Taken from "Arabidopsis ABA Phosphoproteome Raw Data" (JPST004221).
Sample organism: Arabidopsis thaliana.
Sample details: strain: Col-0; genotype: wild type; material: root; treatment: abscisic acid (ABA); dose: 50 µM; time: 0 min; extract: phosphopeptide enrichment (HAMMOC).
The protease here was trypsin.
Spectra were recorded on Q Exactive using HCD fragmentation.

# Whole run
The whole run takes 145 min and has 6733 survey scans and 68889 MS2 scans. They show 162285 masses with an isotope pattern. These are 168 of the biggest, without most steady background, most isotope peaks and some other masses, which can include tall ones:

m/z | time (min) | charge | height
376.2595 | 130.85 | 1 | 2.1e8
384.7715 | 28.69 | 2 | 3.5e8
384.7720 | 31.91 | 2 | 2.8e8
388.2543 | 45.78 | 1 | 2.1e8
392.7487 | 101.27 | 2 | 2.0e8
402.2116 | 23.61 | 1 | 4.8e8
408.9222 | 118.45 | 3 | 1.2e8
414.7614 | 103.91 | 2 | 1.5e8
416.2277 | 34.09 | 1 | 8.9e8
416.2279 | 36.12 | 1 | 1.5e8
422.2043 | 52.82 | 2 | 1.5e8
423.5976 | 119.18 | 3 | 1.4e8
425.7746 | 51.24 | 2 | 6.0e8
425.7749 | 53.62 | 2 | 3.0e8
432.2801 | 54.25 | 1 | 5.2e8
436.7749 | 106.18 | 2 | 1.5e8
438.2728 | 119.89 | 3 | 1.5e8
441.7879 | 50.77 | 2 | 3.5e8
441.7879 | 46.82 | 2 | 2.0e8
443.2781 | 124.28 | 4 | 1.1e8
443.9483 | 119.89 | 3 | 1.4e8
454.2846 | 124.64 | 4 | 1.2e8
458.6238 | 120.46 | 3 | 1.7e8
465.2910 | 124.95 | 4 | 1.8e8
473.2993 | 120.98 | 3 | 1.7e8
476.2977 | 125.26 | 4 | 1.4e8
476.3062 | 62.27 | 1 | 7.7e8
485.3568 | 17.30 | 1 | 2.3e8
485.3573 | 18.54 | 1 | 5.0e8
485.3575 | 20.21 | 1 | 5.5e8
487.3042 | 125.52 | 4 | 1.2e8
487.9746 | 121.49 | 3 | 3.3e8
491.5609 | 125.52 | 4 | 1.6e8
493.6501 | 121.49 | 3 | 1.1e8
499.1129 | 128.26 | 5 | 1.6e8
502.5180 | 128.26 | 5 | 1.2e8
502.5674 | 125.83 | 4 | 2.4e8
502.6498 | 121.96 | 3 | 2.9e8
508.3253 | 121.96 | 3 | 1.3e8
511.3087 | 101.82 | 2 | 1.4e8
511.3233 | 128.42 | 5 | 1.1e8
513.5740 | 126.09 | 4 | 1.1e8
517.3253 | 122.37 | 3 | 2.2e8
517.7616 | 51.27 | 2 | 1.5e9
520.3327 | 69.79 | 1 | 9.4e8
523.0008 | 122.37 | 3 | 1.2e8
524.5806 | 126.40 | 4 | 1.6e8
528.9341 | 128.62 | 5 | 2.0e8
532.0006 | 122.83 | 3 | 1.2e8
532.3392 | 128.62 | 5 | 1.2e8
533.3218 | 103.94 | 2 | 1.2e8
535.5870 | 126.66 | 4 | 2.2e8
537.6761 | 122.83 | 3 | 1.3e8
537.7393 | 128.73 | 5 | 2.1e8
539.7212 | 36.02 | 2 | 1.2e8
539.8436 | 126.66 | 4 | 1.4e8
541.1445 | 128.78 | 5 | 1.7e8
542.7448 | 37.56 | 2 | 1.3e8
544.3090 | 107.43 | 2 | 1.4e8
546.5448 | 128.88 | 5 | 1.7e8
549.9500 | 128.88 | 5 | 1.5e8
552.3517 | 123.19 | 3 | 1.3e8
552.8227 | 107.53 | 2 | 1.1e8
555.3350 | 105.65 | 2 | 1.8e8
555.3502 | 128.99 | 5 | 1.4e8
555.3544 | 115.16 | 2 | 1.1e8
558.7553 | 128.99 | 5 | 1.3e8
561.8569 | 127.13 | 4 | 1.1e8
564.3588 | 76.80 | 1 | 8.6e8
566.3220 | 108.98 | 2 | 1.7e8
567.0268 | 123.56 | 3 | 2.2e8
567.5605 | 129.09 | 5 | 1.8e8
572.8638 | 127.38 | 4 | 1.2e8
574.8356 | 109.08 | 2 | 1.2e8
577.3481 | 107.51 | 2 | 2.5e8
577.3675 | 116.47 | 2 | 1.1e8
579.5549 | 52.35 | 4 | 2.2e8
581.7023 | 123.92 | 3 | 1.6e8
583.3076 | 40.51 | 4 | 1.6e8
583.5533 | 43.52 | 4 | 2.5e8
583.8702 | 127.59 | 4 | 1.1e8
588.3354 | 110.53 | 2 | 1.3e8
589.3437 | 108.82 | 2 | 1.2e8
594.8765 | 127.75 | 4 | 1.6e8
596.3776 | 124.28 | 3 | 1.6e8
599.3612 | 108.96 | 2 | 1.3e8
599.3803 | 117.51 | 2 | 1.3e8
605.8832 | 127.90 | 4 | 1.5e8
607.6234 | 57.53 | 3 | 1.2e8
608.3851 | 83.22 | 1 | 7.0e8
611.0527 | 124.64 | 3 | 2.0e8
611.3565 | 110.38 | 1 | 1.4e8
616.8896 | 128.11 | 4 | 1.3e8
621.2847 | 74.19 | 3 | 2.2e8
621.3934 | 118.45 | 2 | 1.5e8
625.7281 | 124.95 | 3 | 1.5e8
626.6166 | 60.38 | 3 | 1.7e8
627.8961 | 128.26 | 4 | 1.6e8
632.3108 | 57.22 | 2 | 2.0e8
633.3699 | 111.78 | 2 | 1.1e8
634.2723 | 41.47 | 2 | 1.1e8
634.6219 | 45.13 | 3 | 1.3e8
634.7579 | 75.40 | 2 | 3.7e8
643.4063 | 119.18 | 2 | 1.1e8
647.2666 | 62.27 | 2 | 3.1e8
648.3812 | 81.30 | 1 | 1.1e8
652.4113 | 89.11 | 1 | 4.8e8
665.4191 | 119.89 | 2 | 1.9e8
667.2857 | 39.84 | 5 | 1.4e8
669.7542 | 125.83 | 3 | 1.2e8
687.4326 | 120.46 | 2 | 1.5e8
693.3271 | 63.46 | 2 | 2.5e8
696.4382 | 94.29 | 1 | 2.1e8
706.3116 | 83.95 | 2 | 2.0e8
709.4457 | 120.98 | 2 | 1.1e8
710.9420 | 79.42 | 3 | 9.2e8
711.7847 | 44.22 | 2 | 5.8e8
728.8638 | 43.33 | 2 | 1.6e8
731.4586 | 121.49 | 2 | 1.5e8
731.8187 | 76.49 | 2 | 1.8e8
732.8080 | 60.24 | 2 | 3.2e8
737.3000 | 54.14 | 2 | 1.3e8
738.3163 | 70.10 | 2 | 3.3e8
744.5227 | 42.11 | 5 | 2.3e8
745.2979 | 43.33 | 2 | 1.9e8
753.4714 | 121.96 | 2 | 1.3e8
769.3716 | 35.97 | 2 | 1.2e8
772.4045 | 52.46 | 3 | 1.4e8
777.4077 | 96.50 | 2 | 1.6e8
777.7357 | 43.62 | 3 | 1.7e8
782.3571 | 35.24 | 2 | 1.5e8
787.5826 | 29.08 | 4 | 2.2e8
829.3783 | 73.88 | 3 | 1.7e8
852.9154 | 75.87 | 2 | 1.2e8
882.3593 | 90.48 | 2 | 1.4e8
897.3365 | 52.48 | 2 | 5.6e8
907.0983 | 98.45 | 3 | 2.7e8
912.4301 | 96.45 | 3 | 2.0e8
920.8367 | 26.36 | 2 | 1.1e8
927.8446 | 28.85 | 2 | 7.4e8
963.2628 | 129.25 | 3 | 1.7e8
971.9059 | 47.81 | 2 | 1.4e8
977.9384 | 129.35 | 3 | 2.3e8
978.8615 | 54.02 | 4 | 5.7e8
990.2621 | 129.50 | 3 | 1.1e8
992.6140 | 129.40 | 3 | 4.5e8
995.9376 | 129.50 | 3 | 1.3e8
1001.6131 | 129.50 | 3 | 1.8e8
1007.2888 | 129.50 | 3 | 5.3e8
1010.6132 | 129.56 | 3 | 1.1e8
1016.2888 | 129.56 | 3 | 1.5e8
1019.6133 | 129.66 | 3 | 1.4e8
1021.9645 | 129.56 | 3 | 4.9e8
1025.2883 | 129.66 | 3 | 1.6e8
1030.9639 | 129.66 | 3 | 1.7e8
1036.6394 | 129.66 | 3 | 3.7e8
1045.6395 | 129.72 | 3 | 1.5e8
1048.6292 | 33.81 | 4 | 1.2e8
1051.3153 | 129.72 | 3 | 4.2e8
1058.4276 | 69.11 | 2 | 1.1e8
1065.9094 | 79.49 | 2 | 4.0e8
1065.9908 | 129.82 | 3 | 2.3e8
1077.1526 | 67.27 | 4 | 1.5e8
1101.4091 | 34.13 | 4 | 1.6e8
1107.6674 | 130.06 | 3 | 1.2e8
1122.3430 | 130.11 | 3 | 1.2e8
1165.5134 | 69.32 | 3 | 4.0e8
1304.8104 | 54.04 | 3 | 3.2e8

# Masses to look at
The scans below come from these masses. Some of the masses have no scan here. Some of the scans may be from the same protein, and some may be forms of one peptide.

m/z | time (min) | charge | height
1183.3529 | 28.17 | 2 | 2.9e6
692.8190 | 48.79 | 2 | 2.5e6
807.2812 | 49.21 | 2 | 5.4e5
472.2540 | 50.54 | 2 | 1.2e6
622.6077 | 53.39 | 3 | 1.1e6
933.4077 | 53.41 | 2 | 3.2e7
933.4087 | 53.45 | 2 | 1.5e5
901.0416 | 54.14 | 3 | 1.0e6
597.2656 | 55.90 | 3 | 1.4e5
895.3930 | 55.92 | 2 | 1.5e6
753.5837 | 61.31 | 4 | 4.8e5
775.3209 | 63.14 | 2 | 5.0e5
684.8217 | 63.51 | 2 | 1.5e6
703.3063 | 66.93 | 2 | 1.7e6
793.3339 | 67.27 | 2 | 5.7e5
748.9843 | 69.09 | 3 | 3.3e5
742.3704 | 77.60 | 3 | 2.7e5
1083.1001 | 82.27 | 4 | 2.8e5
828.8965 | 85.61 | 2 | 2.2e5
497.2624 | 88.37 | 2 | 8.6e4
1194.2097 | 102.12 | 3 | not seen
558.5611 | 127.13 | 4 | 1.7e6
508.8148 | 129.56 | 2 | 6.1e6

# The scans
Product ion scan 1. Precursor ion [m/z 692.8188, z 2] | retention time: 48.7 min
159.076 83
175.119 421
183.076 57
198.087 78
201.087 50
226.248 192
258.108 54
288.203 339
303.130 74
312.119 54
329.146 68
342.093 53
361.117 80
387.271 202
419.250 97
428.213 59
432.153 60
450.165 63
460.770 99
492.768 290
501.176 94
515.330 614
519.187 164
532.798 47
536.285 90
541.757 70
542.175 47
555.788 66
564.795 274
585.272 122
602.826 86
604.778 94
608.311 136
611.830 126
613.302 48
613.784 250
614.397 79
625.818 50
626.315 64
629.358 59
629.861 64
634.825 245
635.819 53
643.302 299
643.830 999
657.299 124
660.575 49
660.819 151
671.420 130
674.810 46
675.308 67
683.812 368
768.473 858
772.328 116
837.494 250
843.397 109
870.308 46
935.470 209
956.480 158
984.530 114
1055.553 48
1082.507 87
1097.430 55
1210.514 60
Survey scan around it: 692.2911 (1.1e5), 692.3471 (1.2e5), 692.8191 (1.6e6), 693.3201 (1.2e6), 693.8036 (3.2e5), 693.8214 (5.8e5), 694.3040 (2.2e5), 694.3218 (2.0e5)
Marked peaks:
mz,ion
175.119,y1 +R
288.203,y2 +L
387.271,y3 +V
515.330,y4 +Q
614.397,y5 +V
671.420,y6 +G
768.473,y7 +P
935.470,y8 +S[Phospho]
1082.507,y9 +M[Oxidation]
541.757,y9^2+
585.272,y10^2+ +S
613.784,y11^2+ +G
657.299,y12^2+ +S
159.076,b2 +AS
303.130,b4 +GS
450.165,b5 +M[Oxidation]
870.308,b9
1097.430,b11 +QV
1210.514,b12 +L
837.494,y8-98
419.250,y8-98^2+
984.530,y9-98
492.768,y9-98^2+
536.285,y10-98^2+
564.795,y11-98^2+
604.778,y11-18^2+
608.311,y12-98^2+
198.087,b3-18
432.153,b5-18
519.187,b6-98
772.328,b9-98
643.830,precursor-98^2+
660.819,precursor-64^2+
683.812,precursor-18^2+
Call: ASGSM[Oxidation]S[Phospho]PGVQVLR, 0.99
From: hypothetical protein (At2g45200, A0A178VWX1)

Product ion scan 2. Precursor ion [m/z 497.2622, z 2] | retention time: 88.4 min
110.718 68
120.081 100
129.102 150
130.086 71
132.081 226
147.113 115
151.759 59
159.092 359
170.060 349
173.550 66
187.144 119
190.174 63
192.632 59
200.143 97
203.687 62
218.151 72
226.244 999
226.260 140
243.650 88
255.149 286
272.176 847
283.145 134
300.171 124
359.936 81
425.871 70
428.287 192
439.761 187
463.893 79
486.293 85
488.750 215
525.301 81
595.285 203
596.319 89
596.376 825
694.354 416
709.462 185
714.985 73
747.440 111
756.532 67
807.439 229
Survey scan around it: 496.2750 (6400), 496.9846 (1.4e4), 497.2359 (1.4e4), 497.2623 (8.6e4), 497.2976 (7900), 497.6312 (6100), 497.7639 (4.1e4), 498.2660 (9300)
Marked peaks:
mz,ion
147.113,y1 +K
218.151,y2 +A
428.287,y4 +PL
595.285,y5 +S[Phospho]
694.354,y6 +V
807.439,y7 +I
300.171,b2 +WI
129.102,y1-18
130.086,y1-17
596.376,y6-98
709.462,y7-98
272.176,a2
488.750,precursor-17^2+
159.092,imm(W)
Call: WIVS[Phospho]PLAK, 0.99
From: Remorin family protein (At1g45207, F4HRB5)

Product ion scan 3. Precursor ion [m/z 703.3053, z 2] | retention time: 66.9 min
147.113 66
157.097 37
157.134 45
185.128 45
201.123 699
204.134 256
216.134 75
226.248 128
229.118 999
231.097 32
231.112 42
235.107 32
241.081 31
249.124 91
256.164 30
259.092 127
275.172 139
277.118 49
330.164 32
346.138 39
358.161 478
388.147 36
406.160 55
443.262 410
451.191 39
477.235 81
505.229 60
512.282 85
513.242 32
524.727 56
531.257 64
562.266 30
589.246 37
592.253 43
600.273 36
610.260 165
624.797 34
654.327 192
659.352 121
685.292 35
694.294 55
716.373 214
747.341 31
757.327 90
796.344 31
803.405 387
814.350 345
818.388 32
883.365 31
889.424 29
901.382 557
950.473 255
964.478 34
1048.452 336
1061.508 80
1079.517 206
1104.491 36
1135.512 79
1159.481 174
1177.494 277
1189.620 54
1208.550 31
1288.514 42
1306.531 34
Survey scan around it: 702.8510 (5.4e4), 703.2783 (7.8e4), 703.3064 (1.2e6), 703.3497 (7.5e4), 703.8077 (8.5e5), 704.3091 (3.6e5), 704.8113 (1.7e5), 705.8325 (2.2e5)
Marked peaks:
mz,ion
147.113,y1 +K
204.134,y2 +G
275.172,y3 +A
443.262,y5 +PA
610.260,y6 +S[Phospho]
757.327,y7 +F
814.350,y8 +G
901.382,y9 +S
451.191,y9^2+
1048.452,y10 +F
524.727,y10^2+
1177.494,y11 +E
589.246,y11^2+
1306.531,y12 +E
229.118,b2 +VE
358.161,b3 +E
505.229,b4 +F
796.344,b7 +SGF
512.282,y6-98
659.352,y7-98
716.373,y8-98
803.405,y9-98
883.365,y9-18
950.473,y10-98
1079.517,y11-98
1159.481,y11-18
1208.550,y12-98
1288.514,y12-18
1104.491,b11-98
201.123,a2
330.164,a3
477.235,a4
694.294,precursor-18^2+
231.097,EE-28 internal
235.107,FS internal
241.081,EE-18 internal
249.124,EF-28 internal
259.092,EE internal
277.118,EF internal
388.147,EEF-18 internal
406.160,EEF internal
Call: VEEFSGFS[Phospho]PAAGK, 0.99
From: Scarecrow-like protein 13 (SCL13, Q9M0M5)

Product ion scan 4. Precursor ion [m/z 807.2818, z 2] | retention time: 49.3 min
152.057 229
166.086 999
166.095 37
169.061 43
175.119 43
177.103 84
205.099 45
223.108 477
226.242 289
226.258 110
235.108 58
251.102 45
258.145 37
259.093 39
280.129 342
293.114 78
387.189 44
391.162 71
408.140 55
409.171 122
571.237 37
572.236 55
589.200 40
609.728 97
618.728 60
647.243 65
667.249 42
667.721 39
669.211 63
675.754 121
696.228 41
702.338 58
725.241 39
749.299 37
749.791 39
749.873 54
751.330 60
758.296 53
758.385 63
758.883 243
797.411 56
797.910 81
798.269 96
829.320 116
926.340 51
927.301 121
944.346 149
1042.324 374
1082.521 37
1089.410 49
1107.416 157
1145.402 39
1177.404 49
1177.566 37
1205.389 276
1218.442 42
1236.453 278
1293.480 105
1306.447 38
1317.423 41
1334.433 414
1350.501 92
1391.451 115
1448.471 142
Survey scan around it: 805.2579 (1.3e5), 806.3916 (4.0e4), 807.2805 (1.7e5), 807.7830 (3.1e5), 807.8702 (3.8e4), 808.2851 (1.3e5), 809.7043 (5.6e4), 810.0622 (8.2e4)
Marked peaks:
mz,ion
166.086,y1 +F
223.108,y2 +G
280.129,y3 +G
409.171,y4 +E
572.236,y5 +Y
258.145,b2 +KE
387.189,b3 +E
669.211,b5 +S[Phospho]D
927.301,b7 +EE
1042.324,b8 +D
1205.389,b9 +Y
1334.433,b10 +E
667.721,b10^2+
1391.451,b11 +G
696.228,b11^2+
1448.471,b12 +G
391.162,y4-18
571.237,b5-98
829.320,b7-98
944.346,b8-98
1107.416,b9-98
1236.453,b10-98
618.728,b10-98^2+
1293.480,b11-98
647.243,b11-98^2+
1350.501,b12-98
675.754,b12-98^2+
758.296,precursor-98^2+
259.093,EE internal
293.114,YE internal
408.140,EDY internal
Call: KEES[Phospho]DEEDYEGGF, 0.99
From: Large ribosomal subunit protein uL10x (RPP0C, P57691)

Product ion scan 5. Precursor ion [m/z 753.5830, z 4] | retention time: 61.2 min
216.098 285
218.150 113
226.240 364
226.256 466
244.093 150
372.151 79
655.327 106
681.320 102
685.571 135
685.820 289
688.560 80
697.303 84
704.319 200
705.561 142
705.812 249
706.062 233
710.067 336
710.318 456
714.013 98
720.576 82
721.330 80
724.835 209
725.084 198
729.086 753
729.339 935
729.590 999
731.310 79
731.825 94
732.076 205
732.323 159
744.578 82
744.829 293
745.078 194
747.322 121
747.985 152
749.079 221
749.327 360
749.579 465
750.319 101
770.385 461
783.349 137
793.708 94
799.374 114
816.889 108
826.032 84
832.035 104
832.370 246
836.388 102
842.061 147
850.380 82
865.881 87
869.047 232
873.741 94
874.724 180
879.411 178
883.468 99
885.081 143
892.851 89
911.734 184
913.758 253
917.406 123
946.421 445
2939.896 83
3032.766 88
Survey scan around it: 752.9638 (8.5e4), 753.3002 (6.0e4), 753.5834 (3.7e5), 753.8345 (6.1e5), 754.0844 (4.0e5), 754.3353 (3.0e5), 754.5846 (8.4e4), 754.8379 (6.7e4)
Marked peaks:
mz,ion
218.150,y2 +AK
770.385,y7
883.468,y8 +L
832.035,y20^3+
874.724,y21^3+ +Q
917.406,y22^3+ +Q
946.421,y23^3+ +S
710.067,y23^4+
731.825,y24^4+ +S
747.985,b18^3+
244.093,b3-18
372.151,b4-18
729.086,precursor-98^4+
749.079,precursor-18^4+
749.327,precursor-17^4+
710.318,y23^4+ isotope
729.339,precursor-98^4+ isotope
729.590,precursor-98^4+ 2nd isotope
732.076,y24^4+ isotope
732.323,y24^4+ 2nd isotope
749.579,precursor-17^4+ isotope
832.370,y20^3+ isotope
Call: SSSQQEQHEQIY[Phospho]HQNSHLGSFNFAK, 0.25 or S[Phospho]SSQQEQHEQIYHQNSHLGSFNFAK, 0.20 or SS[Phospho]SQQEQHEQIYHQNSHLGSFNFAK, 0.20 or SSS[Phospho]QQEQHEQIYHQNSHLGSFNFAK, 0.20
From: At2g29020/T9I4.10 (At2g29020, O81071), if the peptide is right

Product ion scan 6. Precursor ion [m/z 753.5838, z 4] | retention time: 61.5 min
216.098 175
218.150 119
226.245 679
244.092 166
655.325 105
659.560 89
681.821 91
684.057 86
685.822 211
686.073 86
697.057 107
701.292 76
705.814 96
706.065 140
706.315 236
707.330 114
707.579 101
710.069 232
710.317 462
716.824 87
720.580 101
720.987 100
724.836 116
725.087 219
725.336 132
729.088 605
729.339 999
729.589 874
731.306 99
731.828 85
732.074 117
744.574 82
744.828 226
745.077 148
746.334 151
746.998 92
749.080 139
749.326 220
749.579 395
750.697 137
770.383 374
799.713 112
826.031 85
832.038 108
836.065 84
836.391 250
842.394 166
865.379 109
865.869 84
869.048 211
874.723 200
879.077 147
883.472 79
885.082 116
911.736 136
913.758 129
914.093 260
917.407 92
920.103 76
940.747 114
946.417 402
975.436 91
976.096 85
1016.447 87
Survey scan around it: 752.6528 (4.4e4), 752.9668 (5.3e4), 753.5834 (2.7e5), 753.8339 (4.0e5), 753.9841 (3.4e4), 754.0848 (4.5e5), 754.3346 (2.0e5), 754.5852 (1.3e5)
Marked peaks:
mz,ion
218.150,y2 +AK
770.383,y7
883.472,y8 +L
865.379,y14^2+
746.334,y18^3+
832.038,y20^3+ +EQ
874.723,y21^3+ +Q
917.407,y22^3+ +Q
946.417,y23^3+ +S
710.069,y23^4+
975.436,y24^3+ +S
731.828,y24^4+
244.092,b3-18
729.088,precursor-98^4+
749.080,precursor-18^4+
749.326,precursor-17^4+
710.317,y23^4+ isotope
729.339,precursor-98^4+ isotope
729.589,precursor-98^4+ 2nd isotope
732.074,y24^4+ isotope
749.579,precursor-17^4+ isotope
Call: SSSQQEQHEQIY[Phospho]HQNSHLGSFNFAK, 0.45 or S[Phospho]SSQQEQHEQIYHQNSHLGSFNFAK, 0.10 or SSSQQEQHEQIYHQNS[Phospho]HLGSFNFAK, 0.10 or SS[Phospho]SQQEQHEQIYHQNSHLGSFNFAK, 0.10
From: At2g29020/T9I4.10 (At2g29020, O81071), if the peptide is right

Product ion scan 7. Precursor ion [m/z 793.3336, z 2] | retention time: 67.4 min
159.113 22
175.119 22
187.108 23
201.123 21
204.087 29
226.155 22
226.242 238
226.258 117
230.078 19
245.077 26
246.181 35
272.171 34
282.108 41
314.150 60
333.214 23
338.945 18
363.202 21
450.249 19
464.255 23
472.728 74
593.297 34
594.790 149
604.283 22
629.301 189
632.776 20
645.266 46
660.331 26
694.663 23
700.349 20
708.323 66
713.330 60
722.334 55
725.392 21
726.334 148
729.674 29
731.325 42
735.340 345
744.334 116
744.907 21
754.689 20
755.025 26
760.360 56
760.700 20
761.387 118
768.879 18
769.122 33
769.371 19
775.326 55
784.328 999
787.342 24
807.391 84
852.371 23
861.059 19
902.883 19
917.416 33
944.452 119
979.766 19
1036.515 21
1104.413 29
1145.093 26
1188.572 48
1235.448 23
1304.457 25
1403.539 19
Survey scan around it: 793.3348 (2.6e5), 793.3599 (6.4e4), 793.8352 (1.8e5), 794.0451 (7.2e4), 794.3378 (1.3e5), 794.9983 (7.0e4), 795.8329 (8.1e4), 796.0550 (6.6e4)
Marked peaks:
mz,ion
246.181,y2 +VK
333.214,y3 +S
464.255,y4 +M
593.297,y5 +E
708.323,y6 +D
807.391,y7 +V
944.452,y8 +H
472.728,y8^2+
1188.572,y10 +PF
594.790,y10^2+
629.301,y11-98^2+
1104.413,b9-18
1235.448,b10-18
784.328,precursor-18^2+
159.113,SV-28 internal
187.108,SV internal
245.077,DE internal
Call: ETS[Phospho]PFHVDEMSVK, 0.98
From: BEL1-like homeodomain protein 10 (BLH10, Q9FXG8)

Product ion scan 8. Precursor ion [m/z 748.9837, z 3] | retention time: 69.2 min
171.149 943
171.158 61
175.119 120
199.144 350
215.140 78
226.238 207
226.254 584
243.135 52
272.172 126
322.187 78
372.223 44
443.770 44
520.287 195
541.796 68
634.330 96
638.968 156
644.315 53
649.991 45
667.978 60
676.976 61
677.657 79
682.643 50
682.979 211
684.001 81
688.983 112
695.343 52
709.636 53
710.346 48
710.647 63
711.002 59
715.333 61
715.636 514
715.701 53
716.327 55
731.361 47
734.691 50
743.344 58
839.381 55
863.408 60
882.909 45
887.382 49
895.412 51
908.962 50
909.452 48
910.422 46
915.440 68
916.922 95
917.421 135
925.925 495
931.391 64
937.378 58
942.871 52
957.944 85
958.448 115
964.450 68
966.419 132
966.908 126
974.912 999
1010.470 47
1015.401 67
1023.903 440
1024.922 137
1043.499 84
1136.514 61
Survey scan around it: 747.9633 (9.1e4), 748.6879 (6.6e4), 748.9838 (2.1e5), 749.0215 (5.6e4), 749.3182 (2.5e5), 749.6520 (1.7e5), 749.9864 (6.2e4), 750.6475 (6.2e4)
Marked peaks:
mz,ion
175.119,y1 +R
322.187,y2 +F
520.287,y4 +PT
634.330,y5 +N
863.408,y7 +DN
1010.470,y8 +F
1023.903,y17^2+
199.144,b2 +VV
1136.514,y10-98
931.391,y16-98^2+
974.912,y17-98^2+
171.149,a2
716.327,precursor-98^3+
Call: VVSSS[Phospho]RLSDGS[Phospho]FDNNPTFR, 0.30 or VVSSSRLS[Phospho]DGS[Phospho]FDNNPTFR, 0.20 or VVSSS[Phospho]RLS[Phospho]DGSFDNNPTFR, 0.20 or VVSS[Phospho]SRLSDGS[Phospho]FDNNPTFR, 0.10
From: CW14 (At1g59650, A0A178W611), if the peptide is right

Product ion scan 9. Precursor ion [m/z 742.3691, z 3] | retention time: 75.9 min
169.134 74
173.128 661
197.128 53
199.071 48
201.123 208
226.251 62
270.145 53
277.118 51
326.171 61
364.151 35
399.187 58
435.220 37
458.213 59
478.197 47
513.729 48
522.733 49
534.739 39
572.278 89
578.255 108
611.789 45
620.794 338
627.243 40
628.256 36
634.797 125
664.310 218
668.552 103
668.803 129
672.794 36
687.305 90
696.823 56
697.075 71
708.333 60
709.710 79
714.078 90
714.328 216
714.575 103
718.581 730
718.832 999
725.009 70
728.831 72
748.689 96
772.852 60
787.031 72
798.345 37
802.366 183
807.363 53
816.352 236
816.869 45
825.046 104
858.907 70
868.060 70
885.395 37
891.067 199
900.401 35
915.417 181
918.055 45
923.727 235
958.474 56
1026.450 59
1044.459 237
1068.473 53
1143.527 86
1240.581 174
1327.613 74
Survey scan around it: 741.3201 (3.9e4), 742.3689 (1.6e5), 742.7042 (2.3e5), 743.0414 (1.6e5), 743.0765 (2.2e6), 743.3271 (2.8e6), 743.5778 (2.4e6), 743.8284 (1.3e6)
Marked peaks: none made
Call: no reliable match

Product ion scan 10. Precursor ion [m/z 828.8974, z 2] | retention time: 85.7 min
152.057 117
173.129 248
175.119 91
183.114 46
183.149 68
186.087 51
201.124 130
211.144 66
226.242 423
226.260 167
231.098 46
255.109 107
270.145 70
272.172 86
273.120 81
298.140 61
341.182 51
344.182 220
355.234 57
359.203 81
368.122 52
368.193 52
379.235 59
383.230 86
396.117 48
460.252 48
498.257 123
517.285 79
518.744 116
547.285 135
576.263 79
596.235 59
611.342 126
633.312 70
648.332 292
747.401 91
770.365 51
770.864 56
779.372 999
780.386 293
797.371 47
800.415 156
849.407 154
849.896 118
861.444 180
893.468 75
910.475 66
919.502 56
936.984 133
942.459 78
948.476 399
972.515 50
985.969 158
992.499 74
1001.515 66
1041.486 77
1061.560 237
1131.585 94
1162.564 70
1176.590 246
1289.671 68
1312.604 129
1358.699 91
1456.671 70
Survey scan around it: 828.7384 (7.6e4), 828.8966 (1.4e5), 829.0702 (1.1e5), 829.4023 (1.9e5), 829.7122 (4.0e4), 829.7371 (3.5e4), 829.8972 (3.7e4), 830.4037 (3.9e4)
Marked peaks:
mz,ion
175.119,y1 +R
272.172,y2 +P
359.203,y3 +S
460.252,y4 +T
547.285,y5 +S
648.332,y6 +T
747.401,y7 +V
861.444,y8 +N
948.476,y9 +S
1061.560,y10 +L
1176.590,y11 +D
1289.671,y12 +L
1456.671,y13 +S[Phospho]
201.124,b2 +TV
368.122,b3 +S[Phospho]
596.235,b5 +LD
1358.699,y13-98
183.114,b2-18
270.145,b3-98
383.230,b4-98
498.257,b5-98
611.342,b6-98
173.129,a2
396.117,S[Phospho]LD internal
Call: TVS[Phospho]LDLSNVTSTSPR, 0.99
From: Remorin family protein (At1g45207, F4HRB5)

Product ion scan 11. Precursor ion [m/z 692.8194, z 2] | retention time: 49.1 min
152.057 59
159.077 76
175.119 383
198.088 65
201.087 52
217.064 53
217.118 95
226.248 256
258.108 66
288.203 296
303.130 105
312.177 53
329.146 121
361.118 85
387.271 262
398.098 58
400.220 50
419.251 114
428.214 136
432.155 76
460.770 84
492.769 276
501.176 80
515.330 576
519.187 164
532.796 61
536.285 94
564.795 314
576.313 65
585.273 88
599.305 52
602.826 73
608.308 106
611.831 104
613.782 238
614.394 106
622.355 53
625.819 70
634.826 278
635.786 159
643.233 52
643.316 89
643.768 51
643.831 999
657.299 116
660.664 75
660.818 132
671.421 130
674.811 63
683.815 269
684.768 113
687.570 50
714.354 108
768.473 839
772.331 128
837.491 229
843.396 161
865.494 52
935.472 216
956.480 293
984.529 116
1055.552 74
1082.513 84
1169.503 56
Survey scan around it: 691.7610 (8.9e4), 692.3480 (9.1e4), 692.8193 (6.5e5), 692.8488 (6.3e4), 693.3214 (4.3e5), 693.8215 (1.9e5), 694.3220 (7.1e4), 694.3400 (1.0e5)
The same precursor as scan 1 and at about the same time. Recurring here: that scan's y5, y6, y7, y8, y9, y10^2+, y11^2+ and y12^2+.
Marked peaks:
mz,ion
175.119,y1 +R
288.203,y2 +L
387.271,y3 +V
515.330,y4 +Q
614.394,y5 +V
671.421,y6 +G
768.473,y7 +P
935.472,y8 +S[Phospho]
1082.513,y9 +M[Oxidation]
585.273,y10^2+ +S
613.782,y11^2+ +G
657.299,y12^2+ +S
159.077,b2 +AS
303.130,b4 +GS
837.491,y8-98
419.251,y8-98^2+
984.529,y9-98
492.769,y9-98^2+
536.285,y10-98^2+
564.795,y11-98^2+
608.308,y12-98^2+
198.088,b3-18
432.155,b5-18
519.187,b6-98
772.331,b9-98
643.831,precursor-98^2+
660.818,precursor-64^2+
683.815,precursor-18^2+
Call: ASGSM[Oxidation]S[Phospho]PGVQVLR, 0.99
From: hypothetical protein (At2g45200, A0A178VWX1)

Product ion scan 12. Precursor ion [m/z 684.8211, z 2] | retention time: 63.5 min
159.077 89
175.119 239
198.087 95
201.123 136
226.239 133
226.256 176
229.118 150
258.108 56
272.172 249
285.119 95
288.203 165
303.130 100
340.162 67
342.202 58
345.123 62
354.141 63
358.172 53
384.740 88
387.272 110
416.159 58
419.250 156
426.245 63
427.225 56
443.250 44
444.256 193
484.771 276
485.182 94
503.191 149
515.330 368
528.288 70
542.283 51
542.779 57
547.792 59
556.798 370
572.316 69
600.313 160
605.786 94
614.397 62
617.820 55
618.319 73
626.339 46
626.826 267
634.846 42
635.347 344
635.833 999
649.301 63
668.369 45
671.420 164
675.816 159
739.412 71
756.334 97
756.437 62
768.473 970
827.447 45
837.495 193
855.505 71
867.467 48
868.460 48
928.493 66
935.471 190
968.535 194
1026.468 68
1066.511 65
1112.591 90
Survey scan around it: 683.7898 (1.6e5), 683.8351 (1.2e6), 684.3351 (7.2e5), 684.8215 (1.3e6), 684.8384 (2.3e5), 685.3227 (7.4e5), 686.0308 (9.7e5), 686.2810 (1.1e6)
Compared with scan 1, the neutral mass is about 16.00 Da lighter. The peaks in common include scan 1's y1, y2, y3, y4, y5, y6, y7 and y8. Shifted by that mass, divided by the ion's charge: that scan's y9 to 1066.511, y11^2+ to 605.786, y12^2+ to 649.301.
Marked peaks:
mz,ion
175.119,y1 +R
288.203,y2 +L
387.272,y3 +V
515.330,y4 +Q
614.397,y5 +V
671.420,y6 +G
768.473,y7 +P
384.740,y7^2+
935.471,y8 +S[Phospho]
1066.511,y9 +M
605.786,y11^2+ +GS
649.301,y12^2+ +S
159.077,b2 +AS
303.130,b4 +GS
837.495,y8-98
419.250,y8-98^2+
968.535,y9-98
484.771,y9-98^2+
528.288,y10-98^2+
1112.591,y11-98
556.798,y11-98^2+
600.313,y12-98^2+
198.087,b3-18
285.119,b4-18
416.159,b5-18
503.191,b6-98
756.334,b9-98
635.833,precursor-98^2+
675.816,precursor-18^2+
Call: ASGSMS[Phospho]PGVQVLR, 0.99
From: hypothetical protein (At2g45200, A0A178VWX1)

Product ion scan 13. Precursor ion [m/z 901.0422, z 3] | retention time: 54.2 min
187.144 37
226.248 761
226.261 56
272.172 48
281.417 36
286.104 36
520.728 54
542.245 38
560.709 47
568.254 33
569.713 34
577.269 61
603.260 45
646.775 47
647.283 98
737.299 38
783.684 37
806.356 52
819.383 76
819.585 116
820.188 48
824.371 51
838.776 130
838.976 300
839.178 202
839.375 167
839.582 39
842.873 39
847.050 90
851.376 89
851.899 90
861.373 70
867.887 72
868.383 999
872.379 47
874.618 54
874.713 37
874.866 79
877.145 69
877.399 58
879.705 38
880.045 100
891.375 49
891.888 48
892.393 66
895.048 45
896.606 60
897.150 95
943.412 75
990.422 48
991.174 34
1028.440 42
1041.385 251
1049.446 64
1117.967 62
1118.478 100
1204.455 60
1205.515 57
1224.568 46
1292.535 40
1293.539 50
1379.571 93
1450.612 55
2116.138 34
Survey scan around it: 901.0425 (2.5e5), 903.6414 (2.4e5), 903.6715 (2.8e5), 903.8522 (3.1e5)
Marked peaks:
mz,ion
647.283,y5
990.422,y8 +DDI
1118.478,y9 +Q
1205.515,y10 +S
603.260,y10^2+
1292.535,y11 +S
646.775,y11^2+
1379.571,y12 +S
1450.612,y13 +A
1049.446,y19^2+
1117.967,y20^2+ +H
569.713,b10^2+
824.371,y15-17^2+
520.728,b10-98^2+
560.709,b10-18^2+
577.269,b11-98^2+
1224.568,b12-98
868.383,precursor-98^3+
879.705,precursor-64^3+
895.048,precursor-18^3+
880.045,precursor-64^3+ isotope
1293.539,y11 isotope
Call: S[Phospho]VSIHGC[Carbamidomethyl]SETLASSSQDDIHESM[Oxidation]K, 0.80 or SVS[Phospho]IHGC[Carbamidomethyl]SETLASSSQDDIHESM[Oxidation]K, 0.10
From: Remorin family protein (At1g45207, F4HRB5)

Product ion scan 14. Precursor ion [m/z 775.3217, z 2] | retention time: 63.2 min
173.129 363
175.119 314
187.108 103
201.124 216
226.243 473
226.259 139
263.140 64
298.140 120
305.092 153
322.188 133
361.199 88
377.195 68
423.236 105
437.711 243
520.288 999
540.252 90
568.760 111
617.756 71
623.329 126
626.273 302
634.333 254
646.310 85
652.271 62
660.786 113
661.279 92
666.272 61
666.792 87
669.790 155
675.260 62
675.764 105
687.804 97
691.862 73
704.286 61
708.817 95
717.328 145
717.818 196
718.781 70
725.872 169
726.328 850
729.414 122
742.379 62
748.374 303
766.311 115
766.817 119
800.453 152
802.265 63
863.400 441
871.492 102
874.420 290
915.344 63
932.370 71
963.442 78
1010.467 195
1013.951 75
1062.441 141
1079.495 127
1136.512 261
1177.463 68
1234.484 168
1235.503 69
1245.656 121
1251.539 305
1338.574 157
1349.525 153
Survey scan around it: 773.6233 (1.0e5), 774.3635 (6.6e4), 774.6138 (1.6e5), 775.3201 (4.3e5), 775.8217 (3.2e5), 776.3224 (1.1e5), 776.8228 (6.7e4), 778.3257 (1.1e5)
Marked peaks:
mz,ion
175.119,y1 +R
322.188,y2 +F
423.236,y3 +T
520.288,y4 +P
634.333,y5 +N
748.374,y6 +N
863.400,y7 +D
1010.467,y8 +F
1177.463,y9 +S[Phospho]
1234.484,y10 +G
617.756,y10^2+
1349.525,y11 +D
675.260,y11^2+
718.781,y12^2+ +S
201.124,b2 +LS
802.265,b7
1079.495,y9-98
540.252,y9-98^2+
1136.512,y10-98
568.760,y10-98^2+
1251.539,y11-98
626.273,y11-98^2+
1338.574,y12-98
669.790,y12-98^2+
298.140,b3-18
704.286,b7-98
932.370,b9-98
173.129,a2
726.328,precursor-98^2+
766.311,precursor-18^2+
766.817,precursor-17^2+
Call: LSDGS[Phospho]FDNNPTFR, 0.99
From: CW14 (At1g59650, A0A178W611)

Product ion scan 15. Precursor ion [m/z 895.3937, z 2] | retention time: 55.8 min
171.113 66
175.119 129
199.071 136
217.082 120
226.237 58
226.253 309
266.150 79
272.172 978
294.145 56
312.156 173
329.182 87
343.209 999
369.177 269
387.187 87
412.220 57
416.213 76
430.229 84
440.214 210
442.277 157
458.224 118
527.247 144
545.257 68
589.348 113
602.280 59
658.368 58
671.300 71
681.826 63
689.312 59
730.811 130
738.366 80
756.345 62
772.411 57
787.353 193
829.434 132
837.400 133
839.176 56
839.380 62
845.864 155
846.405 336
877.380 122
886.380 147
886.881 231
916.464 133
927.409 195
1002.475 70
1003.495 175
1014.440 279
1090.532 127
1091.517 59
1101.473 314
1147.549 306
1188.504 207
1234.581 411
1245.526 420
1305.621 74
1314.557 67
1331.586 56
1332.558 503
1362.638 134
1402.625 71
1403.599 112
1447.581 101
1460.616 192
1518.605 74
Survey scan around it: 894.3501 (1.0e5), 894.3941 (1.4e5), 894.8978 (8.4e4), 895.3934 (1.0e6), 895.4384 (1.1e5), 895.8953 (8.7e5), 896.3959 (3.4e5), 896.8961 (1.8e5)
Marked peaks:
mz,ion
175.119,y1 +R
272.172,y2 +P
343.209,y3 +A
442.277,y4 +V
589.348,y5 +F
756.345,y6 +S[Phospho]
927.409,y8 +GN
1014.440,y9 +S
1101.473,y10 +S
1188.504,y11 +S
1245.526,y12 +G
1332.558,y13 +S
1403.599,y14 +A
1460.616,y15 +G
730.811,y15^2+
787.353,y16^2+ +L
217.082,b2 +ES
387.187,b4 +LG
458.224,b5 +A
545.257,b6 +S
602.280,b7 +G
689.312,b8 +S
1447.581,b15
1518.605,b16 +A
658.368,y6-98
772.411,y7-98
829.434,y8-98
916.464,y9-98
1003.495,y10-98
1090.532,y11-98
1147.549,y12-98
1234.581,y13-98
1314.557,y13-18
1305.621,y14-98
1362.638,y15-98
681.826,y15-98^2+
738.366,y16-98^2+
199.071,b2-18
312.156,b3-18
369.177,b4-18
440.214,b5-18
527.247,b6-18
671.300,b8-18
430.229,a5
846.405,precursor-98^2+
886.380,precursor-18^2+
886.881,precursor-17^2+
171.113,LG internal
329.182,SLGA internal
Call: ESLGASGSSSGNS[Phospho]FVAPR, 0.99
From: Outer envelope protein 61 (OEP61, B7ZWR6)

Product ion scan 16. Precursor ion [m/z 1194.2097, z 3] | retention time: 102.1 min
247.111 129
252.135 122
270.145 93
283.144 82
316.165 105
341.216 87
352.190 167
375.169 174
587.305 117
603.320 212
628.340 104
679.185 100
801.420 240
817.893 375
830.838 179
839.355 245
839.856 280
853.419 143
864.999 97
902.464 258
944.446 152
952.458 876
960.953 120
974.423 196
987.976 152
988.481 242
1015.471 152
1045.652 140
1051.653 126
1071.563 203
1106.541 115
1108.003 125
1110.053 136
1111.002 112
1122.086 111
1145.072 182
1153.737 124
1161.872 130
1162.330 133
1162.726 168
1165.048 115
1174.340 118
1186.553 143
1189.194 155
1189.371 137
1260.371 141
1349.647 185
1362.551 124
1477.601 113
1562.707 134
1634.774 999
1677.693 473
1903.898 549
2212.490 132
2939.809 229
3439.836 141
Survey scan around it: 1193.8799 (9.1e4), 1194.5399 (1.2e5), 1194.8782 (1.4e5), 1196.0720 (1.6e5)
Marked peaks:
mz,ion
603.320,y5
801.420,y7 +PT
902.464,y8 +T
1106.541,y10 +GF
1349.647,y12 +EN
1634.774,y15 +PST
817.893,y15^2+
853.419,y16^2+ +A
1903.898,y18 +PT
952.458,y18^2+
987.976,y19^2+ +A
1110.053,y21^2+ +PF
247.111,b2 +M[Oxidation]V
375.169,b3 +Q
1362.551,b12
1677.693,b15 +PFA
839.355,b15^2+
830.838,b15-17^2+
252.135,APT-18 internal
270.145,APT internal
316.165,PFA internal
839.856,b15^2+ isotope
988.481,y19^2+ isotope
Call: M[Oxidation]VQTAS[Phospho]SFKGDNPFAPTAPSTENGFTPTPDMLK, 0.45 or M[Oxidation]VQTASS[Phospho]FKGDNPFAPTAPSTENGFTPTPDMLK, 0.30 or M[Oxidation]VQT[Phospho]ASSFKGDNPFAPTAPSTENGFTPTPDMLK, 0.15
From: Outer envelope protein 61 (OEP61, B7ZWR6)

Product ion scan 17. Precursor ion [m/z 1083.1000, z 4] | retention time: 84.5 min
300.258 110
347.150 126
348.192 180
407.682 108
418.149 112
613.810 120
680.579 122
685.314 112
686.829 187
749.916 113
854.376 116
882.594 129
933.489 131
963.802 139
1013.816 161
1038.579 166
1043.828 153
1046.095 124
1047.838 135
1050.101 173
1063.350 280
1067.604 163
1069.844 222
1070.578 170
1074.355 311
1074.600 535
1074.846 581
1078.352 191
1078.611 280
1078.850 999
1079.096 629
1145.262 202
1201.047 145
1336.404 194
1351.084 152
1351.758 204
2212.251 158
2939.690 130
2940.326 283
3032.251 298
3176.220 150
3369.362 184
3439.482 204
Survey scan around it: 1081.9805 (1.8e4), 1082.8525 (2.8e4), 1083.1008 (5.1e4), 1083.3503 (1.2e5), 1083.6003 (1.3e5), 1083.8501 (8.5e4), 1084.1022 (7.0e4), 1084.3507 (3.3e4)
Marked peaks: none made
Call: no confident match

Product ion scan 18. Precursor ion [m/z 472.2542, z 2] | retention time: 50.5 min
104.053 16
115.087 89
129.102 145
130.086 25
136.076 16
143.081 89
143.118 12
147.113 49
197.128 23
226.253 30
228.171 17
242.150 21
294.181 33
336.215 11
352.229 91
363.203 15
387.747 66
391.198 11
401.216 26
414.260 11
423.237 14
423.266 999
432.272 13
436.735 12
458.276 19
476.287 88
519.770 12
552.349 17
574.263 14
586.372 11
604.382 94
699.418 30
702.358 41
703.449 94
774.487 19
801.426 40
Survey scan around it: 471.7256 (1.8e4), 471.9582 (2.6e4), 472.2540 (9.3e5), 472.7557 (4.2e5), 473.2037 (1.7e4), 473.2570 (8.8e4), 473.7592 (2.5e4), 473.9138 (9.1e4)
Marked peaks:
mz,ion
147.113,y1 +K
294.181,y2 +F
574.263,y4 +LS[Phospho]
702.358,y5 +K
801.426,y6 +V
401.216,y6^2+
436.735,y7^2+ +A
143.081,b2 +AA
242.150,b3 +V
129.102,y1-18
130.086,y1-17
363.203,y3-98
476.287,y4-98
604.382,y5-98
703.449,y6-98
774.487,y7-98
387.747,y7-98^2+
552.349,b6-98
699.418,b7-98
115.087,a2
423.266,precursor-98^2+
228.171,VK internal
Call: AAVKLS[Phospho]FK, 0.99
From: CW14 (At1g59650, A0A178W611)

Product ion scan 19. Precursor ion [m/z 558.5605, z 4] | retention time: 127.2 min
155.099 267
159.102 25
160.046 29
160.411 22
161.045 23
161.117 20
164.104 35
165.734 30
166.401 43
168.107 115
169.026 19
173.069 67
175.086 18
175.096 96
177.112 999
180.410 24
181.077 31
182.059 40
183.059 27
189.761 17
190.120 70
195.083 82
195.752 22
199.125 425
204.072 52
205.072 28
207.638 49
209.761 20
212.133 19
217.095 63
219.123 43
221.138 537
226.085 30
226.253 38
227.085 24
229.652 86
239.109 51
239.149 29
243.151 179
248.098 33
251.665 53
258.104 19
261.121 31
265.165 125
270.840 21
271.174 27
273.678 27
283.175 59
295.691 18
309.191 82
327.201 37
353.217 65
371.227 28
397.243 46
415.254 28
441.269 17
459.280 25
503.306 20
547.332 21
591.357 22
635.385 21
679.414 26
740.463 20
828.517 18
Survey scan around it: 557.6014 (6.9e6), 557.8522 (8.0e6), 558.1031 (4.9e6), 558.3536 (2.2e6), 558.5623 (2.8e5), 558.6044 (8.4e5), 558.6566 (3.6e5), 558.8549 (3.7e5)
Marked peaks: none made
Call: unidentified

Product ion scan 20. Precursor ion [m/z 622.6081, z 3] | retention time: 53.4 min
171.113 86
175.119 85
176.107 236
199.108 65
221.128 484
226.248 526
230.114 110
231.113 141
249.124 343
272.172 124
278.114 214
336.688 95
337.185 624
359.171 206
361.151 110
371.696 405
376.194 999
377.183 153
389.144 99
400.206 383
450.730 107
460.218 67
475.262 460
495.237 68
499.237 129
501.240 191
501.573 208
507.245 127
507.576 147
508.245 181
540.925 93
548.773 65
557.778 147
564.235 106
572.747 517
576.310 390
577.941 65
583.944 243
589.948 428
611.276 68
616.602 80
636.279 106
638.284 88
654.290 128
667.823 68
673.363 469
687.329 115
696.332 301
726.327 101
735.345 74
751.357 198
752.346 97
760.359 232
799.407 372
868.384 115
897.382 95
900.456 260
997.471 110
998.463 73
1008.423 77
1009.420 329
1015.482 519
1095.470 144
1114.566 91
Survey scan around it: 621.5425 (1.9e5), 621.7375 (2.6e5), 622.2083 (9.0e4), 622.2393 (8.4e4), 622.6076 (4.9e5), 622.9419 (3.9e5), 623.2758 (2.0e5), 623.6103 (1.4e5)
Marked peaks:
mz,ion
175.119,y1 +R
376.194,y4 +GSG
475.262,y5 +V
576.310,y6 +T
673.363,y7 +P
337.185,y7^2+
897.382,y9 +GS[Phospho]
249.124,b2 +FT
377.183,b3 +Q
654.290,b6 +GGY
868.384,b8 +VD
371.696,y8-98^2+
799.407,y9-98
400.206,y9-98^2+
900.456,y10-98
450.730,y10-98^2+
1015.482,y11-98
508.245,y11-98^2+
557.778,y12-98^2+
667.823,y14-98^2+
696.332,y15-98^2+
760.359,y16-98^2+
231.113,b2-18
359.171,b3-18
636.279,b6-18
735.345,b7-18
1009.420,b10-17
1095.470,b11-98
221.128,a2
589.948,precursor-98^3+
616.602,precursor-18^3+
171.113,PT-28 internal
199.108,PT internal
230.114,TQ internal
278.114,GGY internal
Call: FTQGGYVDTGS[Phospho]PTVGSGR, 0.99
From: hypothetical protein (At2g45200, A0A178VWX1)

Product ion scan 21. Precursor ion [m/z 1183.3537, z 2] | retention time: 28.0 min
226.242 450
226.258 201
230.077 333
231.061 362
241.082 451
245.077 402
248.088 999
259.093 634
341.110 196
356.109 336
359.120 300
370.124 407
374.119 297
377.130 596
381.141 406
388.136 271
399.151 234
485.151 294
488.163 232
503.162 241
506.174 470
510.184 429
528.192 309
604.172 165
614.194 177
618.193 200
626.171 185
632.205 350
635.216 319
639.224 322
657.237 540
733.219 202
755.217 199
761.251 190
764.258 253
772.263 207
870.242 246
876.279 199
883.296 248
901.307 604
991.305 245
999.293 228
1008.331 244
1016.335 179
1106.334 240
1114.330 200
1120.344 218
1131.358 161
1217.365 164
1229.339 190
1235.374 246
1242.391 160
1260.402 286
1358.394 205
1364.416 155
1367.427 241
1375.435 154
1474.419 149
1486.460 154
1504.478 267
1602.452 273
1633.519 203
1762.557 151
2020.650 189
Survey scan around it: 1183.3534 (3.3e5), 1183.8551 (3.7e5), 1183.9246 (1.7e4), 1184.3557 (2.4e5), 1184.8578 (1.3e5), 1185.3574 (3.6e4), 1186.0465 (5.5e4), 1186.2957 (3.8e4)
Marked peaks:
mz,ion
248.088,y2 +DN
377.130,y3 +E
506.174,y4 +E
635.216,y5 +E
764.258,y6 +E
1008.331,y8 +DE
1367.427,y11 +DDE
626.171,b5
755.217,b6 +E
870.242,b7 +D
999.293,b8 +E
1229.339,b10 +DD
1358.394,b11 +E
1602.452,b13 +DE
230.077,y2-18
231.061,y2-17
359.120,y3-18
488.163,y4-18
618.193,y5-17
876.279,y7-17
991.305,y8-17
1120.344,y9-17
1235.374,y10-17
399.151,b4-98
528.192,b5-98
657.237,b6-98
772.263,b7-98
901.307,b8-98
1016.335,b9-98
1131.358,b10-98
1260.402,b11-98
1375.435,b12-98
1504.478,b13-98
1633.519,b14-98
1762.557,b15-98
2020.650,b17-98
241.082,EE-18 internal
245.077,ED internal
259.093,EE internal
356.109,EED-18 internal
370.124,EEE-18 internal
374.119,EED internal
388.136,EEE internal
503.162,EEED internal
Call: EAS[Phospho]EEEDEDDEDEEEEEDN, 0.95
From: Translation initiation factor eIF2B subunit epsilon (At2g34970, O64760)

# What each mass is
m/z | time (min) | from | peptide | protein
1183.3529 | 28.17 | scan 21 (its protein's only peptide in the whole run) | EAS[Phospho]EEEDEDDEDEEEEEDN | Translation initiation factor eIF2B subunit epsilon (O64760) (rests on one peptide)
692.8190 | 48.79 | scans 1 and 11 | ASGSM[Oxidation]S[Phospho]PGVQVLR | hypothetical protein (A0A178VWX1)
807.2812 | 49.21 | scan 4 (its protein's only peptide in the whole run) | KEES[Phospho]DEEDYEGGF | RPP0C (rests on one peptide)
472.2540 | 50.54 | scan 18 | AAVKLS[Phospho]FK | CW14 (A0A178W611)
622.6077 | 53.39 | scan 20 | FTQGGYVDTGS[Phospho]PTVGSGR | hypothetical protein (A0A178VWX1)
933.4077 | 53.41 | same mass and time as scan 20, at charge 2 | FTQGGYVDTGS[Phospho]PTVGSGR | hypothetical protein (A0A178VWX1)
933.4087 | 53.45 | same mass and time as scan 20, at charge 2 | FTQGGYVDTGS[Phospho]PTVGSGR | hypothetical protein (A0A178VWX1)
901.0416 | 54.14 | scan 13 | S[Phospho]VSIHGC[Carbamidomethyl]SETLASSSQDDIHESM[Oxidation]K (site uncertain) | Remorin family protein (F4HRB5)
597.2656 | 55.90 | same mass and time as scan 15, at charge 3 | ESLGASGSSSGNS[Phospho]FVAPR | OEP61
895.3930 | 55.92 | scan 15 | ESLGASGSSSGNS[Phospho]FVAPR | OEP61
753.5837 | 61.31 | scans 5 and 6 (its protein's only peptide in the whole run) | SSSQQEQHEQIY[Phospho]HQNSHLGSFNFAK (only a guess) | At2g29020/T9I4.10 (O81071), if the peptide is right (rests on one peptide)
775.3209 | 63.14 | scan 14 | LSDGS[Phospho]FDNNPTFR | CW14 (A0A178W611)
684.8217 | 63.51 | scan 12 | ASGSMS[Phospho]PGVQVLR | hypothetical protein (A0A178VWX1)
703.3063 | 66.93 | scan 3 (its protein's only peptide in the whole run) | VEEFSGFS[Phospho]PAAGK | SCL13 (rests on one peptide)
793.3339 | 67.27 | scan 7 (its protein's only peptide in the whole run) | ETS[Phospho]PFHVDEMSVK | BLH10 (rests on one peptide)
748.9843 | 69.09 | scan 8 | VVSSS[Phospho]RLSDGS[Phospho]FDNNPTFR (only a guess) | CW14 (A0A178W611), if the peptide is right
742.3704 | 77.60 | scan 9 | unknown | -
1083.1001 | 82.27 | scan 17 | unknown | -
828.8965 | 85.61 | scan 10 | TVS[Phospho]LDLSNVTSTSPR | Remorin family protein (F4HRB5)
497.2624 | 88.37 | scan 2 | WIVS[Phospho]PLAK | Remorin family protein (F4HRB5)
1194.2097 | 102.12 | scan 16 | M[Oxidation]VQTAS[Phospho]SFKGDNPFAPTAPSTENGFTPTPDMLK (site uncertain) | OEP61
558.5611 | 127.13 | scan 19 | unknown | -
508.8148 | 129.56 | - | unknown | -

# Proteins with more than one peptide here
- Scans 1, 11, 12 and 20: 2 peptides of hypothetical protein (At2g45200, A0A178VWX1). These scans cover residues 41-58 and 141-153 of its 239 residues.
- Scans 2, 10 and 13: 3 peptides of Remorin family protein (At1g45207, F4HRB5). These scans cover residues 153-167, 239-246 and 331-354 of its 555 residues.
- Scans 14 and 18: 2 peptides of CW14 (At1g59650, A0A178W611). These scans cover residues 41-53 and 190-197 of its 492 residues. Scan 8 may belong here too.
- Scans 15 and 16: 2 peptides of Outer envelope protein 61 (OEP61, B7ZWR6). These scans cover residues 335-367 and 411-428 of its 554 residues.